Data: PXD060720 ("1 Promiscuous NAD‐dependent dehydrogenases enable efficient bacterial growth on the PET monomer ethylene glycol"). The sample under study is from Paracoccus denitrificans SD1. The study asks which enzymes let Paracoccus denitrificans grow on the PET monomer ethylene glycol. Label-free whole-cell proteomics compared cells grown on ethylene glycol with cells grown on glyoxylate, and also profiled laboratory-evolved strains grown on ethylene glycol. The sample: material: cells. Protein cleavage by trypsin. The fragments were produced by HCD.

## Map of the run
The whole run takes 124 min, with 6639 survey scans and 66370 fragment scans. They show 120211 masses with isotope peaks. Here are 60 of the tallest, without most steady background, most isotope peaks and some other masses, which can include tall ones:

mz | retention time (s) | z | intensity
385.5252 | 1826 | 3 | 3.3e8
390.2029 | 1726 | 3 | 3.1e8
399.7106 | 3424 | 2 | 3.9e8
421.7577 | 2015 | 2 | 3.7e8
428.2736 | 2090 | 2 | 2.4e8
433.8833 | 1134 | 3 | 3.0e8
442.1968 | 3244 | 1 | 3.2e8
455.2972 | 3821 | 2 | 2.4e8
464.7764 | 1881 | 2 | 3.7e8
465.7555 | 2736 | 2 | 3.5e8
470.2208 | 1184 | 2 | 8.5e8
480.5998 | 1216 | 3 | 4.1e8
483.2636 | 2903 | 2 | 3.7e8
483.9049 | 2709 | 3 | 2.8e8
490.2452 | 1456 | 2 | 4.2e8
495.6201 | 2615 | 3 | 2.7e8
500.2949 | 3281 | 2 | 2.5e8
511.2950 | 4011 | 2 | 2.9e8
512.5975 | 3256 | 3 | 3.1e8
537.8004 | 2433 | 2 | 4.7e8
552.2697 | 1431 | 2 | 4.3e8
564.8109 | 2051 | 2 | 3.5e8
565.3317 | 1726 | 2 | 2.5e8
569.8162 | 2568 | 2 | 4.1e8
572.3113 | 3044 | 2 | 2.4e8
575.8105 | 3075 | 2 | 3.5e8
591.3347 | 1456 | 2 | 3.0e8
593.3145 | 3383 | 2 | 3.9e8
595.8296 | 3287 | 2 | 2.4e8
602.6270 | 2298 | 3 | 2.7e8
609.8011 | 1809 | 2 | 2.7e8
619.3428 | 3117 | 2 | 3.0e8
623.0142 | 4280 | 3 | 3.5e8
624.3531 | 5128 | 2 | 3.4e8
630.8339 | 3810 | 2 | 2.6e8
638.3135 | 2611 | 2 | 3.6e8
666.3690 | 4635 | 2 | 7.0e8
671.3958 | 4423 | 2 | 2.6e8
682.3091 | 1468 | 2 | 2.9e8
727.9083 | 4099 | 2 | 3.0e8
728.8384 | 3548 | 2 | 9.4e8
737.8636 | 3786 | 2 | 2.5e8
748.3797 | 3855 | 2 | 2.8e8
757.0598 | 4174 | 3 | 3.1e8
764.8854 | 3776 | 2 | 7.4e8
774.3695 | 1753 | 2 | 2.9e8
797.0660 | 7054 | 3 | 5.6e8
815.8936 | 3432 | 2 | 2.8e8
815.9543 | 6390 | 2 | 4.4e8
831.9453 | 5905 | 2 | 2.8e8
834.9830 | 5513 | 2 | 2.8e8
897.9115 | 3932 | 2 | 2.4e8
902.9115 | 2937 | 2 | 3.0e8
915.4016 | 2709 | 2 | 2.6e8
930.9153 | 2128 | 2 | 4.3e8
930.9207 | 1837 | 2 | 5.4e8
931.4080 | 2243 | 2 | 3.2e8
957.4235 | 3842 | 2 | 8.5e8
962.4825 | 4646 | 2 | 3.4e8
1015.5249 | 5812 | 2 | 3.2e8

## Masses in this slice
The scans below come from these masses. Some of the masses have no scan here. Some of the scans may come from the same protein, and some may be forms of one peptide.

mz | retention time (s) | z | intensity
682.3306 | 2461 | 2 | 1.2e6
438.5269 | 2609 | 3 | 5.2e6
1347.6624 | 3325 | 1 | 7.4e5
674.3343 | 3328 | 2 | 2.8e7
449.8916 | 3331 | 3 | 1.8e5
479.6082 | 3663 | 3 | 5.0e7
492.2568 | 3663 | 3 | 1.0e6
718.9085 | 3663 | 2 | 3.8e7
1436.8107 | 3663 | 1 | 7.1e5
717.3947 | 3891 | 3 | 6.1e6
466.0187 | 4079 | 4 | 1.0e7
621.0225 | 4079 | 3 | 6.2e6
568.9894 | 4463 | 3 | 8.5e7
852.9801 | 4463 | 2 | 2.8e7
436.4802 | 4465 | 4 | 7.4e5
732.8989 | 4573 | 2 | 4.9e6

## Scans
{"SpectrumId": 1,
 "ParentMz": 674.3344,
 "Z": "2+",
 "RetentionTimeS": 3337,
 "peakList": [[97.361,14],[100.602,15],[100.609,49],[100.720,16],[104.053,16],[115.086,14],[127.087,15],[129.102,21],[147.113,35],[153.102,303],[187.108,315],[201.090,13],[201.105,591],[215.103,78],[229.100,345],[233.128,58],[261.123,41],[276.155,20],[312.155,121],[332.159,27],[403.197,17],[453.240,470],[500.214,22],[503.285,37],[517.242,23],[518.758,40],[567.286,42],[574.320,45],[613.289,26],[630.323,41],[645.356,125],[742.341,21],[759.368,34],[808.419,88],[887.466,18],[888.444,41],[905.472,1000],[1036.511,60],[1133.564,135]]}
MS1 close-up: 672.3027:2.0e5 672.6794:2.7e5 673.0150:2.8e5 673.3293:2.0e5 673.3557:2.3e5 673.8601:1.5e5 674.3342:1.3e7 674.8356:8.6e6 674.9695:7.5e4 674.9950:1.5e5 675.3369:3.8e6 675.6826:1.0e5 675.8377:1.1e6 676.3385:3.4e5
Fragment ions: 147.113 = y1, 276.155 = y2, 503.285 = y4, 574.320 = y5, 645.356 = y6, 808.419 = y7, 905.472 = y8, 453.240 = y8^2, 1036.511 = y9, 518.758 = y9^2, 1133.564 = y10, 567.286 = y10^2, 215.103 = b2, 312.155 = b3, 129.102 = y1-H2O, 887.466 = y8-H2O, 888.444 = y8-NH3, 187.108 = a2, 201.105 = internal-PM-CO, 229.100 = internal-PM, 233.128 = internal-PY-CO, 261.123 = internal-PY, 332.159 = internal-PYA, 403.197 = internal-PYAA, 517.242 = internal-PYAAN, 630.323 = internal-PYAANL, 104.053 = M immonium
Assignment: DVPMPYAANLEK
Probability correct: 0.99
Protein: Pyruvate dehydrogenase E1 component subunit beta (Pden_3891, A1B8W3)

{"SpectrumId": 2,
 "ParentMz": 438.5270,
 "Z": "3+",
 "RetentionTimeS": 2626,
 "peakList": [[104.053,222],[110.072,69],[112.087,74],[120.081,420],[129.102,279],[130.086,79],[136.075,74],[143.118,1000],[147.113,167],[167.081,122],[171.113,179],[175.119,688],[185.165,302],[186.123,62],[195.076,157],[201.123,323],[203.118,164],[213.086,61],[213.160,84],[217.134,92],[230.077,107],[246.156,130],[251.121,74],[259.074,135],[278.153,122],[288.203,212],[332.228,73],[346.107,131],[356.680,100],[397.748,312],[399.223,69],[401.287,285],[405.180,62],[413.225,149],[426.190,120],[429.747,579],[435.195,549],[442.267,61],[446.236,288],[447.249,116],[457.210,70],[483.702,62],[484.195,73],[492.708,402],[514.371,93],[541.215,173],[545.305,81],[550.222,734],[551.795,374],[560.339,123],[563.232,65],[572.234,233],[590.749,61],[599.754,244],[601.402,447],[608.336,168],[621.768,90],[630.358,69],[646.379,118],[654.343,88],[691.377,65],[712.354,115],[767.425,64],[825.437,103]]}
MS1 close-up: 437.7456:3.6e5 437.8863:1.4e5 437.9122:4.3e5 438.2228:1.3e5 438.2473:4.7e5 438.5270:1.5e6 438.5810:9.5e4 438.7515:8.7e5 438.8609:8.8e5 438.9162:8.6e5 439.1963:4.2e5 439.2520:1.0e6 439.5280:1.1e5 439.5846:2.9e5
Fragment ions: -
Assignment: unassigned
Seems to contain ions of: AKEIPDLVAEAR [z=3] - 175.119 = y1, 246.156 = y2, 442.267 = b4, 446.236 = y4, 545.305 = y5, 654.343 = b6, 767.425 = b7

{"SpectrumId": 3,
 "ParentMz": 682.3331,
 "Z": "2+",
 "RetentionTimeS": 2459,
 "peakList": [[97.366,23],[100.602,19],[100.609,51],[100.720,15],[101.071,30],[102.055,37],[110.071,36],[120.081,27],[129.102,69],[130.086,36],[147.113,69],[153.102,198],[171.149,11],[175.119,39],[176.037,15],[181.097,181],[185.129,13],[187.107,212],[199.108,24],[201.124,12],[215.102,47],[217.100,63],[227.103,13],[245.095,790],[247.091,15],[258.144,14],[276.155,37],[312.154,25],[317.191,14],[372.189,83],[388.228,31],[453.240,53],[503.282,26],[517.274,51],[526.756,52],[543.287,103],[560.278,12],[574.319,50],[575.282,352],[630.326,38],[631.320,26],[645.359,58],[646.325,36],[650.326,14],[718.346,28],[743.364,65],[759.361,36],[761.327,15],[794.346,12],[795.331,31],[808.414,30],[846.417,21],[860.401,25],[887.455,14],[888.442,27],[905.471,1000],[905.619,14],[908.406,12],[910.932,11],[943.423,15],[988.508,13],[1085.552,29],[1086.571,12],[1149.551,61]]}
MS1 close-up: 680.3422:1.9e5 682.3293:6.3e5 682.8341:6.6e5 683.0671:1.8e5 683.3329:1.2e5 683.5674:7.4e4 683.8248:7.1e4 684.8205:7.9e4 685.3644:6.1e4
Compared with scan 1, this peptide measures about 16.00 Da heavier. The peaks in common include scan 1's y1, y2, y4, y5, y6, y7, y8 and y8^2. Moved by the same mass, divided by the ion's charge: that scan's y9^2 to 526.756, y10 to 1149.551, y10^2 to 575.282.
Fragment ions: 147.113 = y1, 276.155 = y2, 503.282 = y4, 574.319 = y5, 645.359 = y6, 808.414 = y7, 905.471 = y8, 453.240 = y8^2, 526.756 = y9^2, 1149.551 = y10, 575.282 = y10^2, 215.102 = b2, 312.154 = b3, 129.102 = y1-H2O, 130.086 = y1-NH3, 258.144 = y2-H2O, 887.455 = y8-H2O, 888.442 = y8-NH3, 988.508 = y9-CH4SO, 543.287 = y10-CH4SO^2, 187.107 = a2, 217.100 = internal-PM(ox)-CO, 245.095 = internal-PM(ox), 630.326 = internal-PYAANL, 102.055 = E immonium
Assignment: DVPM(ox)PYAANLEK
Probability correct: 0.99
Protein: Pyruvate dehydrogenase E1 component subunit beta (Pden_3891, A1B8W3)

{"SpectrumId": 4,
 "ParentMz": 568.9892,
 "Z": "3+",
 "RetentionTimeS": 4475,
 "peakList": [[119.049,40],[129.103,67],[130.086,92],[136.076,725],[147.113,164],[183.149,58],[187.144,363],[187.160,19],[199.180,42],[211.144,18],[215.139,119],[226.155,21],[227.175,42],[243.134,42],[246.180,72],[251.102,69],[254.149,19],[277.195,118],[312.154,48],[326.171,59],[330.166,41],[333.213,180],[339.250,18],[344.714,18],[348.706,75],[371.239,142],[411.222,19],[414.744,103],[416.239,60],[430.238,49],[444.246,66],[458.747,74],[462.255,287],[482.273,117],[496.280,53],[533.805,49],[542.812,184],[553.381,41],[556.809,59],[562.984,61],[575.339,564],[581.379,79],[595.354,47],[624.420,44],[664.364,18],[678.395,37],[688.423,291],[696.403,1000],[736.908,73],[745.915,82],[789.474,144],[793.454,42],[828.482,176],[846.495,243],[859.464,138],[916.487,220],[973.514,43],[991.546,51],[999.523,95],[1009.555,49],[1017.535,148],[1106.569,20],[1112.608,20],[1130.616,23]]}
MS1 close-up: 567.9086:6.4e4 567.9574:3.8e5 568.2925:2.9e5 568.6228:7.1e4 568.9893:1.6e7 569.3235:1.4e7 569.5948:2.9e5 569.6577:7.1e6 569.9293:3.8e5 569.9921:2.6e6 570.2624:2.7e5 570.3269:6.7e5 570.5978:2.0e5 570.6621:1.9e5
Fragment ions: 147.113 = y1, 246.180 = y2, 333.213 = y3, 462.255 = y4, 575.339 = y5, 688.423 = y6, 344.714 = y6^2, 789.474 = y7, 846.495 = y8, 1009.555 = y9, 745.915 = y13^2, 215.139 = b2, 371.239 = b3, 581.379 = b5, 696.403 = b6, 348.706 = b6^2, 859.464 = b7, 430.238 = b7^2, 916.487 = b8, 458.747 = b8^2, 1017.535 = b9, 1130.616 = b10, 129.103 = y1-H2O, 130.086 = y1-NH3, 444.246 = y4-H2O, 828.482 = y8-H2O, 414.744 = y8-H2O^2, 991.546 = y9-H2O, 496.280 = y9-H2O^2, 1106.569 = y10-H2O, 736.908 = y13-H2O^2, 793.454 = y14-H2O^2, 678.395 = b6-H2O, 999.523 = b9-H2O, 1112.608 = b10-H2O, 556.809 = b10-H2O^2, 187.144 = a2, 553.381 = a5, 562.984 = precursor-H2O^3, 183.149 = internal-PI-CO, 199.180 = internal-LI-CO, 211.144 = internal-PI, 227.175 = internal-LI, 243.134 = internal-IE, 312.154 = internal-IES-H2O, 326.171 = internal-PID, 330.166 = internal-IES, 482.273 = internal-RPID, 136.076 = Y immonium
Assignment: TLRPIDYGTLIESVK
Probability correct: 0.99
Protein: Pyruvate dehydrogenase E1 component subunit beta (Pden_3891, A1B8W3)

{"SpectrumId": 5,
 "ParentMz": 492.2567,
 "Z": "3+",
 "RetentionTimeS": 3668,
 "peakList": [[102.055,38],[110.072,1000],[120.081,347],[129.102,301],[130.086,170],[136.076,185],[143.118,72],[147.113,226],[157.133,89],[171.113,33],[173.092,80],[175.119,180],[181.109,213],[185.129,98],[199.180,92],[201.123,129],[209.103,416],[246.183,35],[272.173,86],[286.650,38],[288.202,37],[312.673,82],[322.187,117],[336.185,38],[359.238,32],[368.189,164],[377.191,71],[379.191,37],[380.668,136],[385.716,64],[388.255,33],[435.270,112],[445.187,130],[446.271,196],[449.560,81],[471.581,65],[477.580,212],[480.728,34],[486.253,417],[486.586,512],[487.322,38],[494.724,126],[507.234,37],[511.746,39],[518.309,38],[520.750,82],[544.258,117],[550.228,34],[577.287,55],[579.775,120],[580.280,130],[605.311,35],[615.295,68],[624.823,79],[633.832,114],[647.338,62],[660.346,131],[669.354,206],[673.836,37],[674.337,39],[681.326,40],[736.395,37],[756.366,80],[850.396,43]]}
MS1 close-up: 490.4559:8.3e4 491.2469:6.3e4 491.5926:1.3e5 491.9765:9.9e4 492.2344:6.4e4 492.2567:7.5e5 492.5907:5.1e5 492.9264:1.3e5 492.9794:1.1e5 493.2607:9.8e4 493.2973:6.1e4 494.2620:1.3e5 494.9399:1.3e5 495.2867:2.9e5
Fragment ions: 147.113 = y1, 246.183 = y2, 388.255 = y4, 487.322 = y5, 377.191 = y7^2, 520.750 = y10^2, 577.287 = y11^2, 633.832 = y12^2, 669.354 = y13^2, 209.103 = b2, 322.187 = b3, 435.270 = b4, 445.187 = b8^2, 494.724 = b9^2, 544.258 = b10^2, 579.775 = b11^2, 615.295 = b12^2, 129.102 = y1-H2O, 130.086 = y1-NH3, 368.189 = y7-H2O^2, 850.396 = y8-H2O, 511.746 = y10-H2O^2, 624.823 = y12-H2O^2, 660.346 = y13-H2O^2, 518.309 = b5-H2O, 181.109 = a2, 486.253 = precursor-H2O^3, 486.586 = precursor-NH3^3, 143.118 = internal-VA-CO, 157.133 = internal-AL-CO, 171.113 = internal-VA, 173.092 = internal-TA, 185.129 = internal-AL, 110.072 = H immonium, 580.280 = b11^2+i
Assignment: HALITADEVVAAVK plus a calcium ion in place of two protons (+37.947 Da), site not determined
Probability correct: 0.90
Protein: Pyruvate dehydrogenase E1 component subunit beta (Pden_3891, A1B8W3)

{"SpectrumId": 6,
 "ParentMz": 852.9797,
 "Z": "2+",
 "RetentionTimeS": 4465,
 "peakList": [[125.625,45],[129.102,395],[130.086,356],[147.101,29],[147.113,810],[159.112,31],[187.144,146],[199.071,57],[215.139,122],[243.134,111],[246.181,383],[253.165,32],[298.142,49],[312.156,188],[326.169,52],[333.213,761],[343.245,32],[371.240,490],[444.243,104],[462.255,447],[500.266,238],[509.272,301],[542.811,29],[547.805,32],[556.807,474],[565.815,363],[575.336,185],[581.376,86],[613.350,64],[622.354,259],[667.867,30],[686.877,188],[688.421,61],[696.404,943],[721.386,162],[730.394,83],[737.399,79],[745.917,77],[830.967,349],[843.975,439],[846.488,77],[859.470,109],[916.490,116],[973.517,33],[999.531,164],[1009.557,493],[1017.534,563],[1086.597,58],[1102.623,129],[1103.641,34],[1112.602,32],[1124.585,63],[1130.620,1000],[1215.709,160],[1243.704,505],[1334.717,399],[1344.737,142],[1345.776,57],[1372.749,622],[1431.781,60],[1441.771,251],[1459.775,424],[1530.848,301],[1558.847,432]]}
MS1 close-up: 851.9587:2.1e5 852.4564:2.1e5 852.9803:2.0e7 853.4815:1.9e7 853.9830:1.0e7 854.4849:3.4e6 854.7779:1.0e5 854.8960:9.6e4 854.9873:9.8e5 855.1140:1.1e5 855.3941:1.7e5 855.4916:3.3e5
The same neutral mass as scan 4, at another charge and at about the same time. The peaks in common include scan 4's y2, y3, y4, y5, y6, y8, y9 and y13^2.
Fragment ions: 147.113 = y1, 246.181 = y2, 333.213 = y3, 462.255 = y4, 575.336 = y5, 688.421 = y6, 846.488 = y8, 1009.557 = y9, 1124.585 = y10, 1334.717 = y12, 667.867 = y12^2, 745.917 = y13^2, 215.139 = b2, 371.240 = b3, 581.376 = b5, 696.404 = b6, 859.470 = b7, 916.490 = b8, 1017.534 = b9, 509.272 = b9^2, 1130.620 = b10, 565.815 = b10^2, 1243.704 = b11, 622.354 = b11^2, 1372.749 = b12, 686.877 = b12^2, 1459.775 = b13, 730.394 = b13^2, 1558.847 = b14, 129.102 = y1-H2O, 130.086 = y1-NH3, 444.243 = y4-H2O, 737.399 = y13-NH3^2, 999.531 = b9-H2O, 500.266 = b9-H2O^2, 1112.602 = b10-H2O, 556.807 = b10-H2O^2, 613.350 = b11-H2O^2, 1441.771 = b13-H2O, 721.386 = b13-H2O^2, 187.144 = a2, 343.245 = a3, 1102.623 = a10, 1215.709 = a11, 1431.781 = a13, 1530.848 = a14, 843.975 = precursor-H2O^2, 243.134 = internal-IE, 326.169 = internal-PID
Assignment: TLRPIDYGTLIESVK
Probability correct: 0.99
Protein: Pyruvate dehydrogenase E1 component subunit beta (Pden_3891, A1B8W3)

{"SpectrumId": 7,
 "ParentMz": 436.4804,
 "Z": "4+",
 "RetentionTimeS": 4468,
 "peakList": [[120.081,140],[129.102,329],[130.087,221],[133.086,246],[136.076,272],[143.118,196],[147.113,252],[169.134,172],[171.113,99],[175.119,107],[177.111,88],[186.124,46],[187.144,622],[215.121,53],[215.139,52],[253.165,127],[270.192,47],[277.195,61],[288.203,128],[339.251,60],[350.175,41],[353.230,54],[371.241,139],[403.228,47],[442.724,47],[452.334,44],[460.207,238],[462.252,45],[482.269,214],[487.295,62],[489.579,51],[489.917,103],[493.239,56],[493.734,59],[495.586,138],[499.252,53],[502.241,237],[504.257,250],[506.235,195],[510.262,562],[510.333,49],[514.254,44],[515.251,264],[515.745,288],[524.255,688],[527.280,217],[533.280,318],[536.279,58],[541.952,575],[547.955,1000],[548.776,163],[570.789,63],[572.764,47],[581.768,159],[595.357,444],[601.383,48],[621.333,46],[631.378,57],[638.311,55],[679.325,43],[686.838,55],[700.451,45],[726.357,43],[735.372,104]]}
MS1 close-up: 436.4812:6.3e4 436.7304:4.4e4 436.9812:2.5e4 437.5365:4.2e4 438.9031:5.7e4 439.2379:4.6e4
Compared with scan 4, this peptide measures about 37.95 Da heavier. Recurring here: that scan's b2, b3 and y1.
Fragment ions: 147.113 = y1, 442.724 = y8^2, 524.255 = y9^2, 581.768 = y10^2, 638.311 = y11^2, 686.838 = y12^2, 510.262 = y13^3, 547.955 = y14^3, 215.139 = b2, 371.241 = b3, 186.124 = b3^2, 129.102 = y1-H2O, 130.087 = y1-NH3, 515.251 = y9-H2O^2, 515.745 = y9-NH3^2, 572.764 = y10-H2O^2, 353.230 = b3-H2O, 187.144 = a2, 270.192 = internal-LR, 482.269 = internal-RPID, 136.076 = Y immonium
Assignment: TLRPIDYGTLIESVK and a calcium ion in place of two protons (+37.947 Da), position not fixed by the fragments
Probability correct: 0.90
Protein: Pyruvate dehydrogenase E1 component subunit beta (Pden_3891, A1B8W3)

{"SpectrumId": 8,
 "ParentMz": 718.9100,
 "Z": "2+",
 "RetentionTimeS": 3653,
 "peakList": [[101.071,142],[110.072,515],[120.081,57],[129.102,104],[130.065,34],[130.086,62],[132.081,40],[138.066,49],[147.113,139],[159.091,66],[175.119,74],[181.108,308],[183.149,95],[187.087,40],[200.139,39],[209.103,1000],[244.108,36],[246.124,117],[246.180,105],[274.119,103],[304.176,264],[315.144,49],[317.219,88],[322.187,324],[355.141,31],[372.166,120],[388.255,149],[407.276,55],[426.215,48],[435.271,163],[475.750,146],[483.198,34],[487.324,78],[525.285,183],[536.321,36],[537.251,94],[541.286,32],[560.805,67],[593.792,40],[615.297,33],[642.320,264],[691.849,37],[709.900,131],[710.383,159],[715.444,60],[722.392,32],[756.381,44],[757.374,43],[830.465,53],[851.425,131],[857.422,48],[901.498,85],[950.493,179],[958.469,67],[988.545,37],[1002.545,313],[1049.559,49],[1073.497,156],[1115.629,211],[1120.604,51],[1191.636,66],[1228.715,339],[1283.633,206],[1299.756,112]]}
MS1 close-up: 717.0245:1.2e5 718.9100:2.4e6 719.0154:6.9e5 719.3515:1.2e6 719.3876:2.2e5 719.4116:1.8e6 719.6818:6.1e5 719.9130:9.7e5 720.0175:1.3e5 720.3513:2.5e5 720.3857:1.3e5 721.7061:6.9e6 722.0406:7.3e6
Compared with scan 5, the neutral mass is about 37.94 Da lighter. The peaks in common include scan 5's b2, b3, b4, y1, y2, y4 and y5. Moved by the same mass, divided by the ion's charge: scan 5's b8^2 to 426.215, b9^2 to 475.750, b10^2 to 525.285, b11^2 to 560.805.
Fragment ions: 147.113 = y1, 246.180 = y2, 317.219 = y3, 388.255 = y4, 487.324 = y5, 830.465 = y8, 901.498 = y9, 1002.545 = y10, 1115.629 = y11, 1228.715 = y12, 1299.756 = y13, 209.103 = b2, 322.187 = b3, 435.271 = b4, 536.321 = b5, 851.425 = b8, 426.215 = b8^2, 950.493 = b9, 475.750 = b9^2, 1049.559 = b10, 525.285 = b10^2, 1120.604 = b11, 560.805 = b11^2, 1191.636 = b12, 129.102 = y1-H2O, 130.086 = y1-NH3, 304.176 = b3-H2O, 181.108 = a2, 407.276 = a4, 709.900 = precursor-H2O^2, 110.072 = H immonium
Assignment: HALITADEVVAAVK
Probability correct: 0.99
Protein: Pyruvate dehydrogenase E1 component subunit beta (Pden_3891, A1B8W3)

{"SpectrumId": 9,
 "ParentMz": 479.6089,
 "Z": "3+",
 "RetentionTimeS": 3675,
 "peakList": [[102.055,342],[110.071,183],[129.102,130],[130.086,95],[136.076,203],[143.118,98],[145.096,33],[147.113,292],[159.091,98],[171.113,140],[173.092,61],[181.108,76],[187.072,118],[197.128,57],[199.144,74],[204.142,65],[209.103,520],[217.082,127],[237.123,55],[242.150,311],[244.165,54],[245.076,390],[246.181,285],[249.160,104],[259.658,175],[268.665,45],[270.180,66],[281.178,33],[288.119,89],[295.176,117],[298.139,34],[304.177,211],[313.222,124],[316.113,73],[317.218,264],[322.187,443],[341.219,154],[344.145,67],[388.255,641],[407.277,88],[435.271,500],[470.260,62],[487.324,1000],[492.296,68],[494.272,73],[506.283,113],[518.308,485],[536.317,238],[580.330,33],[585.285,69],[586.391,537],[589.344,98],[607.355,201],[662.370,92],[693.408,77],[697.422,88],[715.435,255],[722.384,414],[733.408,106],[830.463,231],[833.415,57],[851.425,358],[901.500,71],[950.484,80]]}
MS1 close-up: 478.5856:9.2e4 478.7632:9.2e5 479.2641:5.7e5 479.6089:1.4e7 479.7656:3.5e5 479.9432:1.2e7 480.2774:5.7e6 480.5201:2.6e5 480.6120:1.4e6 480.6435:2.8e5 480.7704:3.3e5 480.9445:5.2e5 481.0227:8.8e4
The same neutral mass as scan 8, in a different charge state and at about the same time. Shared peaks include scan 8's b8, y1, y2, y3, y4, y5, y8 and y9.
Fragment ions: 147.113 = y1, 246.181 = y2, 317.218 = y3, 388.255 = y4, 487.324 = y5, 244.165 = y5^2, 586.391 = y6, 715.435 = y7, 830.463 = y8, 901.500 = y9, 209.103 = b2, 322.187 = b3, 435.271 = b4, 536.317 = b5, 268.665 = b5^2, 607.355 = b6, 722.384 = b7, 851.425 = b8, 129.102 = y1-H2O, 130.086 = y1-NH3, 697.422 = y7-H2O, 518.308 = b5-H2O, 259.658 = b5-H2O^2, 589.344 = b6-H2O, 295.176 = b6-H2O^2, 833.415 = b8-H2O, 181.108 = a2, 407.277 = a4, 143.118 = internal-VA-CO, 145.096 = internal-TA-CO, 171.113 = internal-VA, 173.092 = internal-TA, 187.072 = internal-AD, 199.144 = internal-VV, 217.082 = internal-DE-CO, 242.150 = internal-VAA, 245.076 = internal-DE, 270.180 = internal-VVA, 288.119 = internal-TAD, 316.113 = internal-ADE, 341.219 = internal-VVAA, 344.145 = internal-DEV, 102.055 = E immonium, 110.071 = H immonium
Assignment: HALITADEVVAAVK
Probability correct: 0.99
Protein: Pyruvate dehydrogenase E1 component subunit beta (Pden_3891, A1B8W3)

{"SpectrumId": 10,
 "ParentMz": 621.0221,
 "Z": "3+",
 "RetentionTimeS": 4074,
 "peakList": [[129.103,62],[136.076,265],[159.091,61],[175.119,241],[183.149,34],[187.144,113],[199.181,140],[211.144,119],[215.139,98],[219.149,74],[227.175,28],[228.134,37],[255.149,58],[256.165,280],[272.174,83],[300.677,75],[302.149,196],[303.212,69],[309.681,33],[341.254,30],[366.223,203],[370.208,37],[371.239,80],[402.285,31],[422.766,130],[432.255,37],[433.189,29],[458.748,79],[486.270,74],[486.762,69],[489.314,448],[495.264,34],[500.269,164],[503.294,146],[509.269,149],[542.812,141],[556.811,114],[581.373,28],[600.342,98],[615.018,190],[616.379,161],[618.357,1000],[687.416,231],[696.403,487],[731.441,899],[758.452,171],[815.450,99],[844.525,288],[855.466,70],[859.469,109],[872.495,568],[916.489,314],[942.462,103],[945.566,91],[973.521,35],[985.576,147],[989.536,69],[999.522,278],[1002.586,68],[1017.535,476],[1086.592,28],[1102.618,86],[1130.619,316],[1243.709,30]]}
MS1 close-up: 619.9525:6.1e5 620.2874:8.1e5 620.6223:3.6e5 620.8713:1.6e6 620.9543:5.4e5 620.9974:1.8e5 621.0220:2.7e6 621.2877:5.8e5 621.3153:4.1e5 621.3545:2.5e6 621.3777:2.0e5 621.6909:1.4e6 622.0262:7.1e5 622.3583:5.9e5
Relative to scan 4, this peptide measures about 156.10 Da heavier. The peaks in common include scan 4's b3, b5, b6, b7, b8, b8^2, b9 and b10. Shifted by that mass: that scan's y1 to 303.212 (y2 here), y2 to 402.285 (y3 here), y3 to 489.314 (y4 here), y4 to 618.357 (y5 here), y5 to 731.441 (y6 here).
Fragment ions: 175.119 = y1, 303.212 = y2, 402.285 = y3, 489.314 = y4, 618.357 = y5, 309.681 = y5^2, 731.441 = y6, 366.223 = y6^2, 844.525 = y7, 422.766 = y7^2, 945.566 = y8, 1002.586 = y9, 215.139 = b2, 371.239 = b3, 581.373 = b5, 696.403 = b6, 859.469 = b7, 916.489 = b8, 458.748 = b8^2, 1017.535 = b9, 509.269 = b9^2, 1130.619 = b10, 1243.709 = b11, 600.342 = y5-H2O, 300.677 = y5-H2O^2, 985.576 = y9-NH3, 815.450 = y14-NH3^2, 999.522 = b9-H2O, 500.269 = b9-H2O^2, 556.811 = b10-H2O^2, 187.144 = a2, 989.536 = a9, 1102.618 = a10, 615.018 = precursor-H2O^3, 183.149 = internal-PI-CO, 199.181 = internal-LI-CO, 211.144 = internal-PI, 227.175 = internal-LI, 136.076 = Y immonium
Assignment: TLRPIDYGTLIESVKR
Probability correct: 0.99
Protein: Pyruvate dehydrogenase E1 component subunit beta (Pden_3891, A1B8W3)
Likely co-fragmented peptide: AALINAAIATVGR [z=2] - 256.165 = b3, 432.255 = y4, 503.294 = y5, 616.379 = y6, 687.416 = y7, 758.452 = y8, 872.495 = y9

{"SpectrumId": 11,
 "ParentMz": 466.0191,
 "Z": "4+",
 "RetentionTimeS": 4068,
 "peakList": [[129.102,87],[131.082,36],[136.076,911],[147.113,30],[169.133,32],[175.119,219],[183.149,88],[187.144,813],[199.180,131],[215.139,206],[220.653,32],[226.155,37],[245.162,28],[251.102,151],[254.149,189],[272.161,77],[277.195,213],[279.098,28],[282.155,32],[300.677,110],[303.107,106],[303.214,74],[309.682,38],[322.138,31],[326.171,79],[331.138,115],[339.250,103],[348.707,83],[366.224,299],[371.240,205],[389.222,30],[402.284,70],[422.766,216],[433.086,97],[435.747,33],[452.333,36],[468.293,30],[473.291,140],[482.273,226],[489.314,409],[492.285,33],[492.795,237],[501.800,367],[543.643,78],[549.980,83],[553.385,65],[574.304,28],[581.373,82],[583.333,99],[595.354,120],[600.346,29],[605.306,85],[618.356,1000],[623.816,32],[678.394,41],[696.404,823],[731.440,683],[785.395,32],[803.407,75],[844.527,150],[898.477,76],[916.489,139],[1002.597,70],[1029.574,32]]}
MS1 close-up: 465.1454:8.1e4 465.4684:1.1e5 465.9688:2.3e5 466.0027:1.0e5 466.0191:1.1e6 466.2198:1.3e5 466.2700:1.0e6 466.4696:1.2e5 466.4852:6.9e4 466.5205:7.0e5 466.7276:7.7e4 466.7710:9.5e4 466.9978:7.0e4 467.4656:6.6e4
Same neutral mass as scan 10, in a different charge state and at about the same time. Recurring here: scan 10's y4, y5, y5^2, y6, y6^2, y7, y7^2 and y9.
Fragment ions: 175.119 = y1, 303.214 = y2, 402.284 = y3, 489.314 = y4, 245.162 = y4^2, 618.356 = y5, 309.682 = y5^2, 731.440 = y6, 366.224 = y6^2, 844.527 = y7, 422.766 = y7^2, 473.291 = y8^2, 1002.597 = y9, 501.800 = y9^2, 583.333 = y10^2, 389.222 = y10^3, 215.139 = b2, 371.240 = b3, 468.293 = b4, 581.373 = b5, 696.404 = b6, 348.707 = b6^2, 916.489 = b8, 600.346 = y5-H2O, 300.677 = y5-H2O^2, 492.795 = y9-H2O^2, 678.394 = b6-H2O, 898.477 = b8-H2O, 187.144 = a2, 553.385 = a5, 251.102 = internal-DY-CO, 254.149 = internal-GTL-H2O, 272.161 = internal-GTL, 279.098 = internal-DY, 322.138 = internal-YGT, 326.171 = internal-PID, 482.273 = internal-RPID, 136.076 = Y immonium
Assignment: TLRPIDYGTLIESVKR
Probability correct: 0.99
Protein: Pyruvate dehydrogenase E1 component subunit beta (Pden_3891, A1B8W3)

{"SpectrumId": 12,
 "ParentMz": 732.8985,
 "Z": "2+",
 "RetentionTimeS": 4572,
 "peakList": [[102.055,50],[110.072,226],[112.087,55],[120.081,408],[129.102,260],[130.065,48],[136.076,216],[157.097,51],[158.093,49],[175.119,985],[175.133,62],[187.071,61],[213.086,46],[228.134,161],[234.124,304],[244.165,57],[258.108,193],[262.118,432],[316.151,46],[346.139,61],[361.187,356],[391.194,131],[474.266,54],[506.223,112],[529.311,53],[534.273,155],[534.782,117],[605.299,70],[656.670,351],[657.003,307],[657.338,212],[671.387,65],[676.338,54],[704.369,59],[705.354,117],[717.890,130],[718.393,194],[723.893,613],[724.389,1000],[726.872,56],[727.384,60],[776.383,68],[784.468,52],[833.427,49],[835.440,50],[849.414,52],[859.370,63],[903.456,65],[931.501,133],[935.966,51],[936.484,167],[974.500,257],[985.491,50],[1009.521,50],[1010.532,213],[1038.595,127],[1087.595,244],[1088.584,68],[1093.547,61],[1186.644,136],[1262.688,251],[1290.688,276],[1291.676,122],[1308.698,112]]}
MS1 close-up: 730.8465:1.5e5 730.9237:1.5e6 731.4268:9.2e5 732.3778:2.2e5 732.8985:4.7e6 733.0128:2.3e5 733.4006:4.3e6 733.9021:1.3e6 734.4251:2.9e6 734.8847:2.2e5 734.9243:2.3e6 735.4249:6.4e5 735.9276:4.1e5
Fragment ions: -
Assignment: no peptide assigned

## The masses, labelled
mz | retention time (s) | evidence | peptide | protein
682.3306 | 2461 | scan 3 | DVPM(ox)PYAANLEK | Pyruvate dehydrogenase E1 component subunit beta (A1B8W3)
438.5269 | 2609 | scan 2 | not assigned | -
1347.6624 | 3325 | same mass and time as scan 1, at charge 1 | DVPMPYAANLEK | Pyruvate dehydrogenase E1 component subunit beta (A1B8W3)
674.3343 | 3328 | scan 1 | DVPMPYAANLEK | Pyruvate dehydrogenase E1 component subunit beta (A1B8W3)
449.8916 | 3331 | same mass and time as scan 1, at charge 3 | DVPMPYAANLEK | Pyruvate dehydrogenase E1 component subunit beta (A1B8W3)
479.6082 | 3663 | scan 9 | HALITADEVVAAVK | Pyruvate dehydrogenase E1 component subunit beta (A1B8W3)
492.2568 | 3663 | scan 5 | HALITADEVVAAVK + a calcium ion in place of two protons (+37.947 Da) (site open) | Pyruvate dehydrogenase E1 component subunit beta (A1B8W3)
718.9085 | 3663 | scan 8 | HALITADEVVAAVK | Pyruvate dehydrogenase E1 component subunit beta (A1B8W3)
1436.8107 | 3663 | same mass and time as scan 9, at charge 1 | HALITADEVVAAVK | Pyruvate dehydrogenase E1 component subunit beta (A1B8W3)
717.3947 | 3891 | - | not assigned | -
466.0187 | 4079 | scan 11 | TLRPIDYGTLIESVKR | Pyruvate dehydrogenase E1 component subunit beta (A1B8W3)
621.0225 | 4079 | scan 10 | TLRPIDYGTLIESVKR | Pyruvate dehydrogenase E1 component subunit beta (A1B8W3)
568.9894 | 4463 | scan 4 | TLRPIDYGTLIESVK | Pyruvate dehydrogenase E1 component subunit beta (A1B8W3)
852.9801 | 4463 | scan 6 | TLRPIDYGTLIESVK | Pyruvate dehydrogenase E1 component subunit beta (A1B8W3)
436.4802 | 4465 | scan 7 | TLRPIDYGTLIESVK plus a calcium ion in place of two protons (+37.947 Da), site not determined | Pyruvate dehydrogenase E1 component subunit beta (A1B8W3)
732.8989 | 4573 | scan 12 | not assigned | -

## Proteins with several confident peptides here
- Scans 1, 3, 4, 5, 6, 7, 8, 9, 10 and 11: 4 peptides of Pyruvate dehydrogenase E1 component subunit beta (Pden_3891, A1B8W3). These scans cover residues 368-383 and 426-451 of its 456 residues.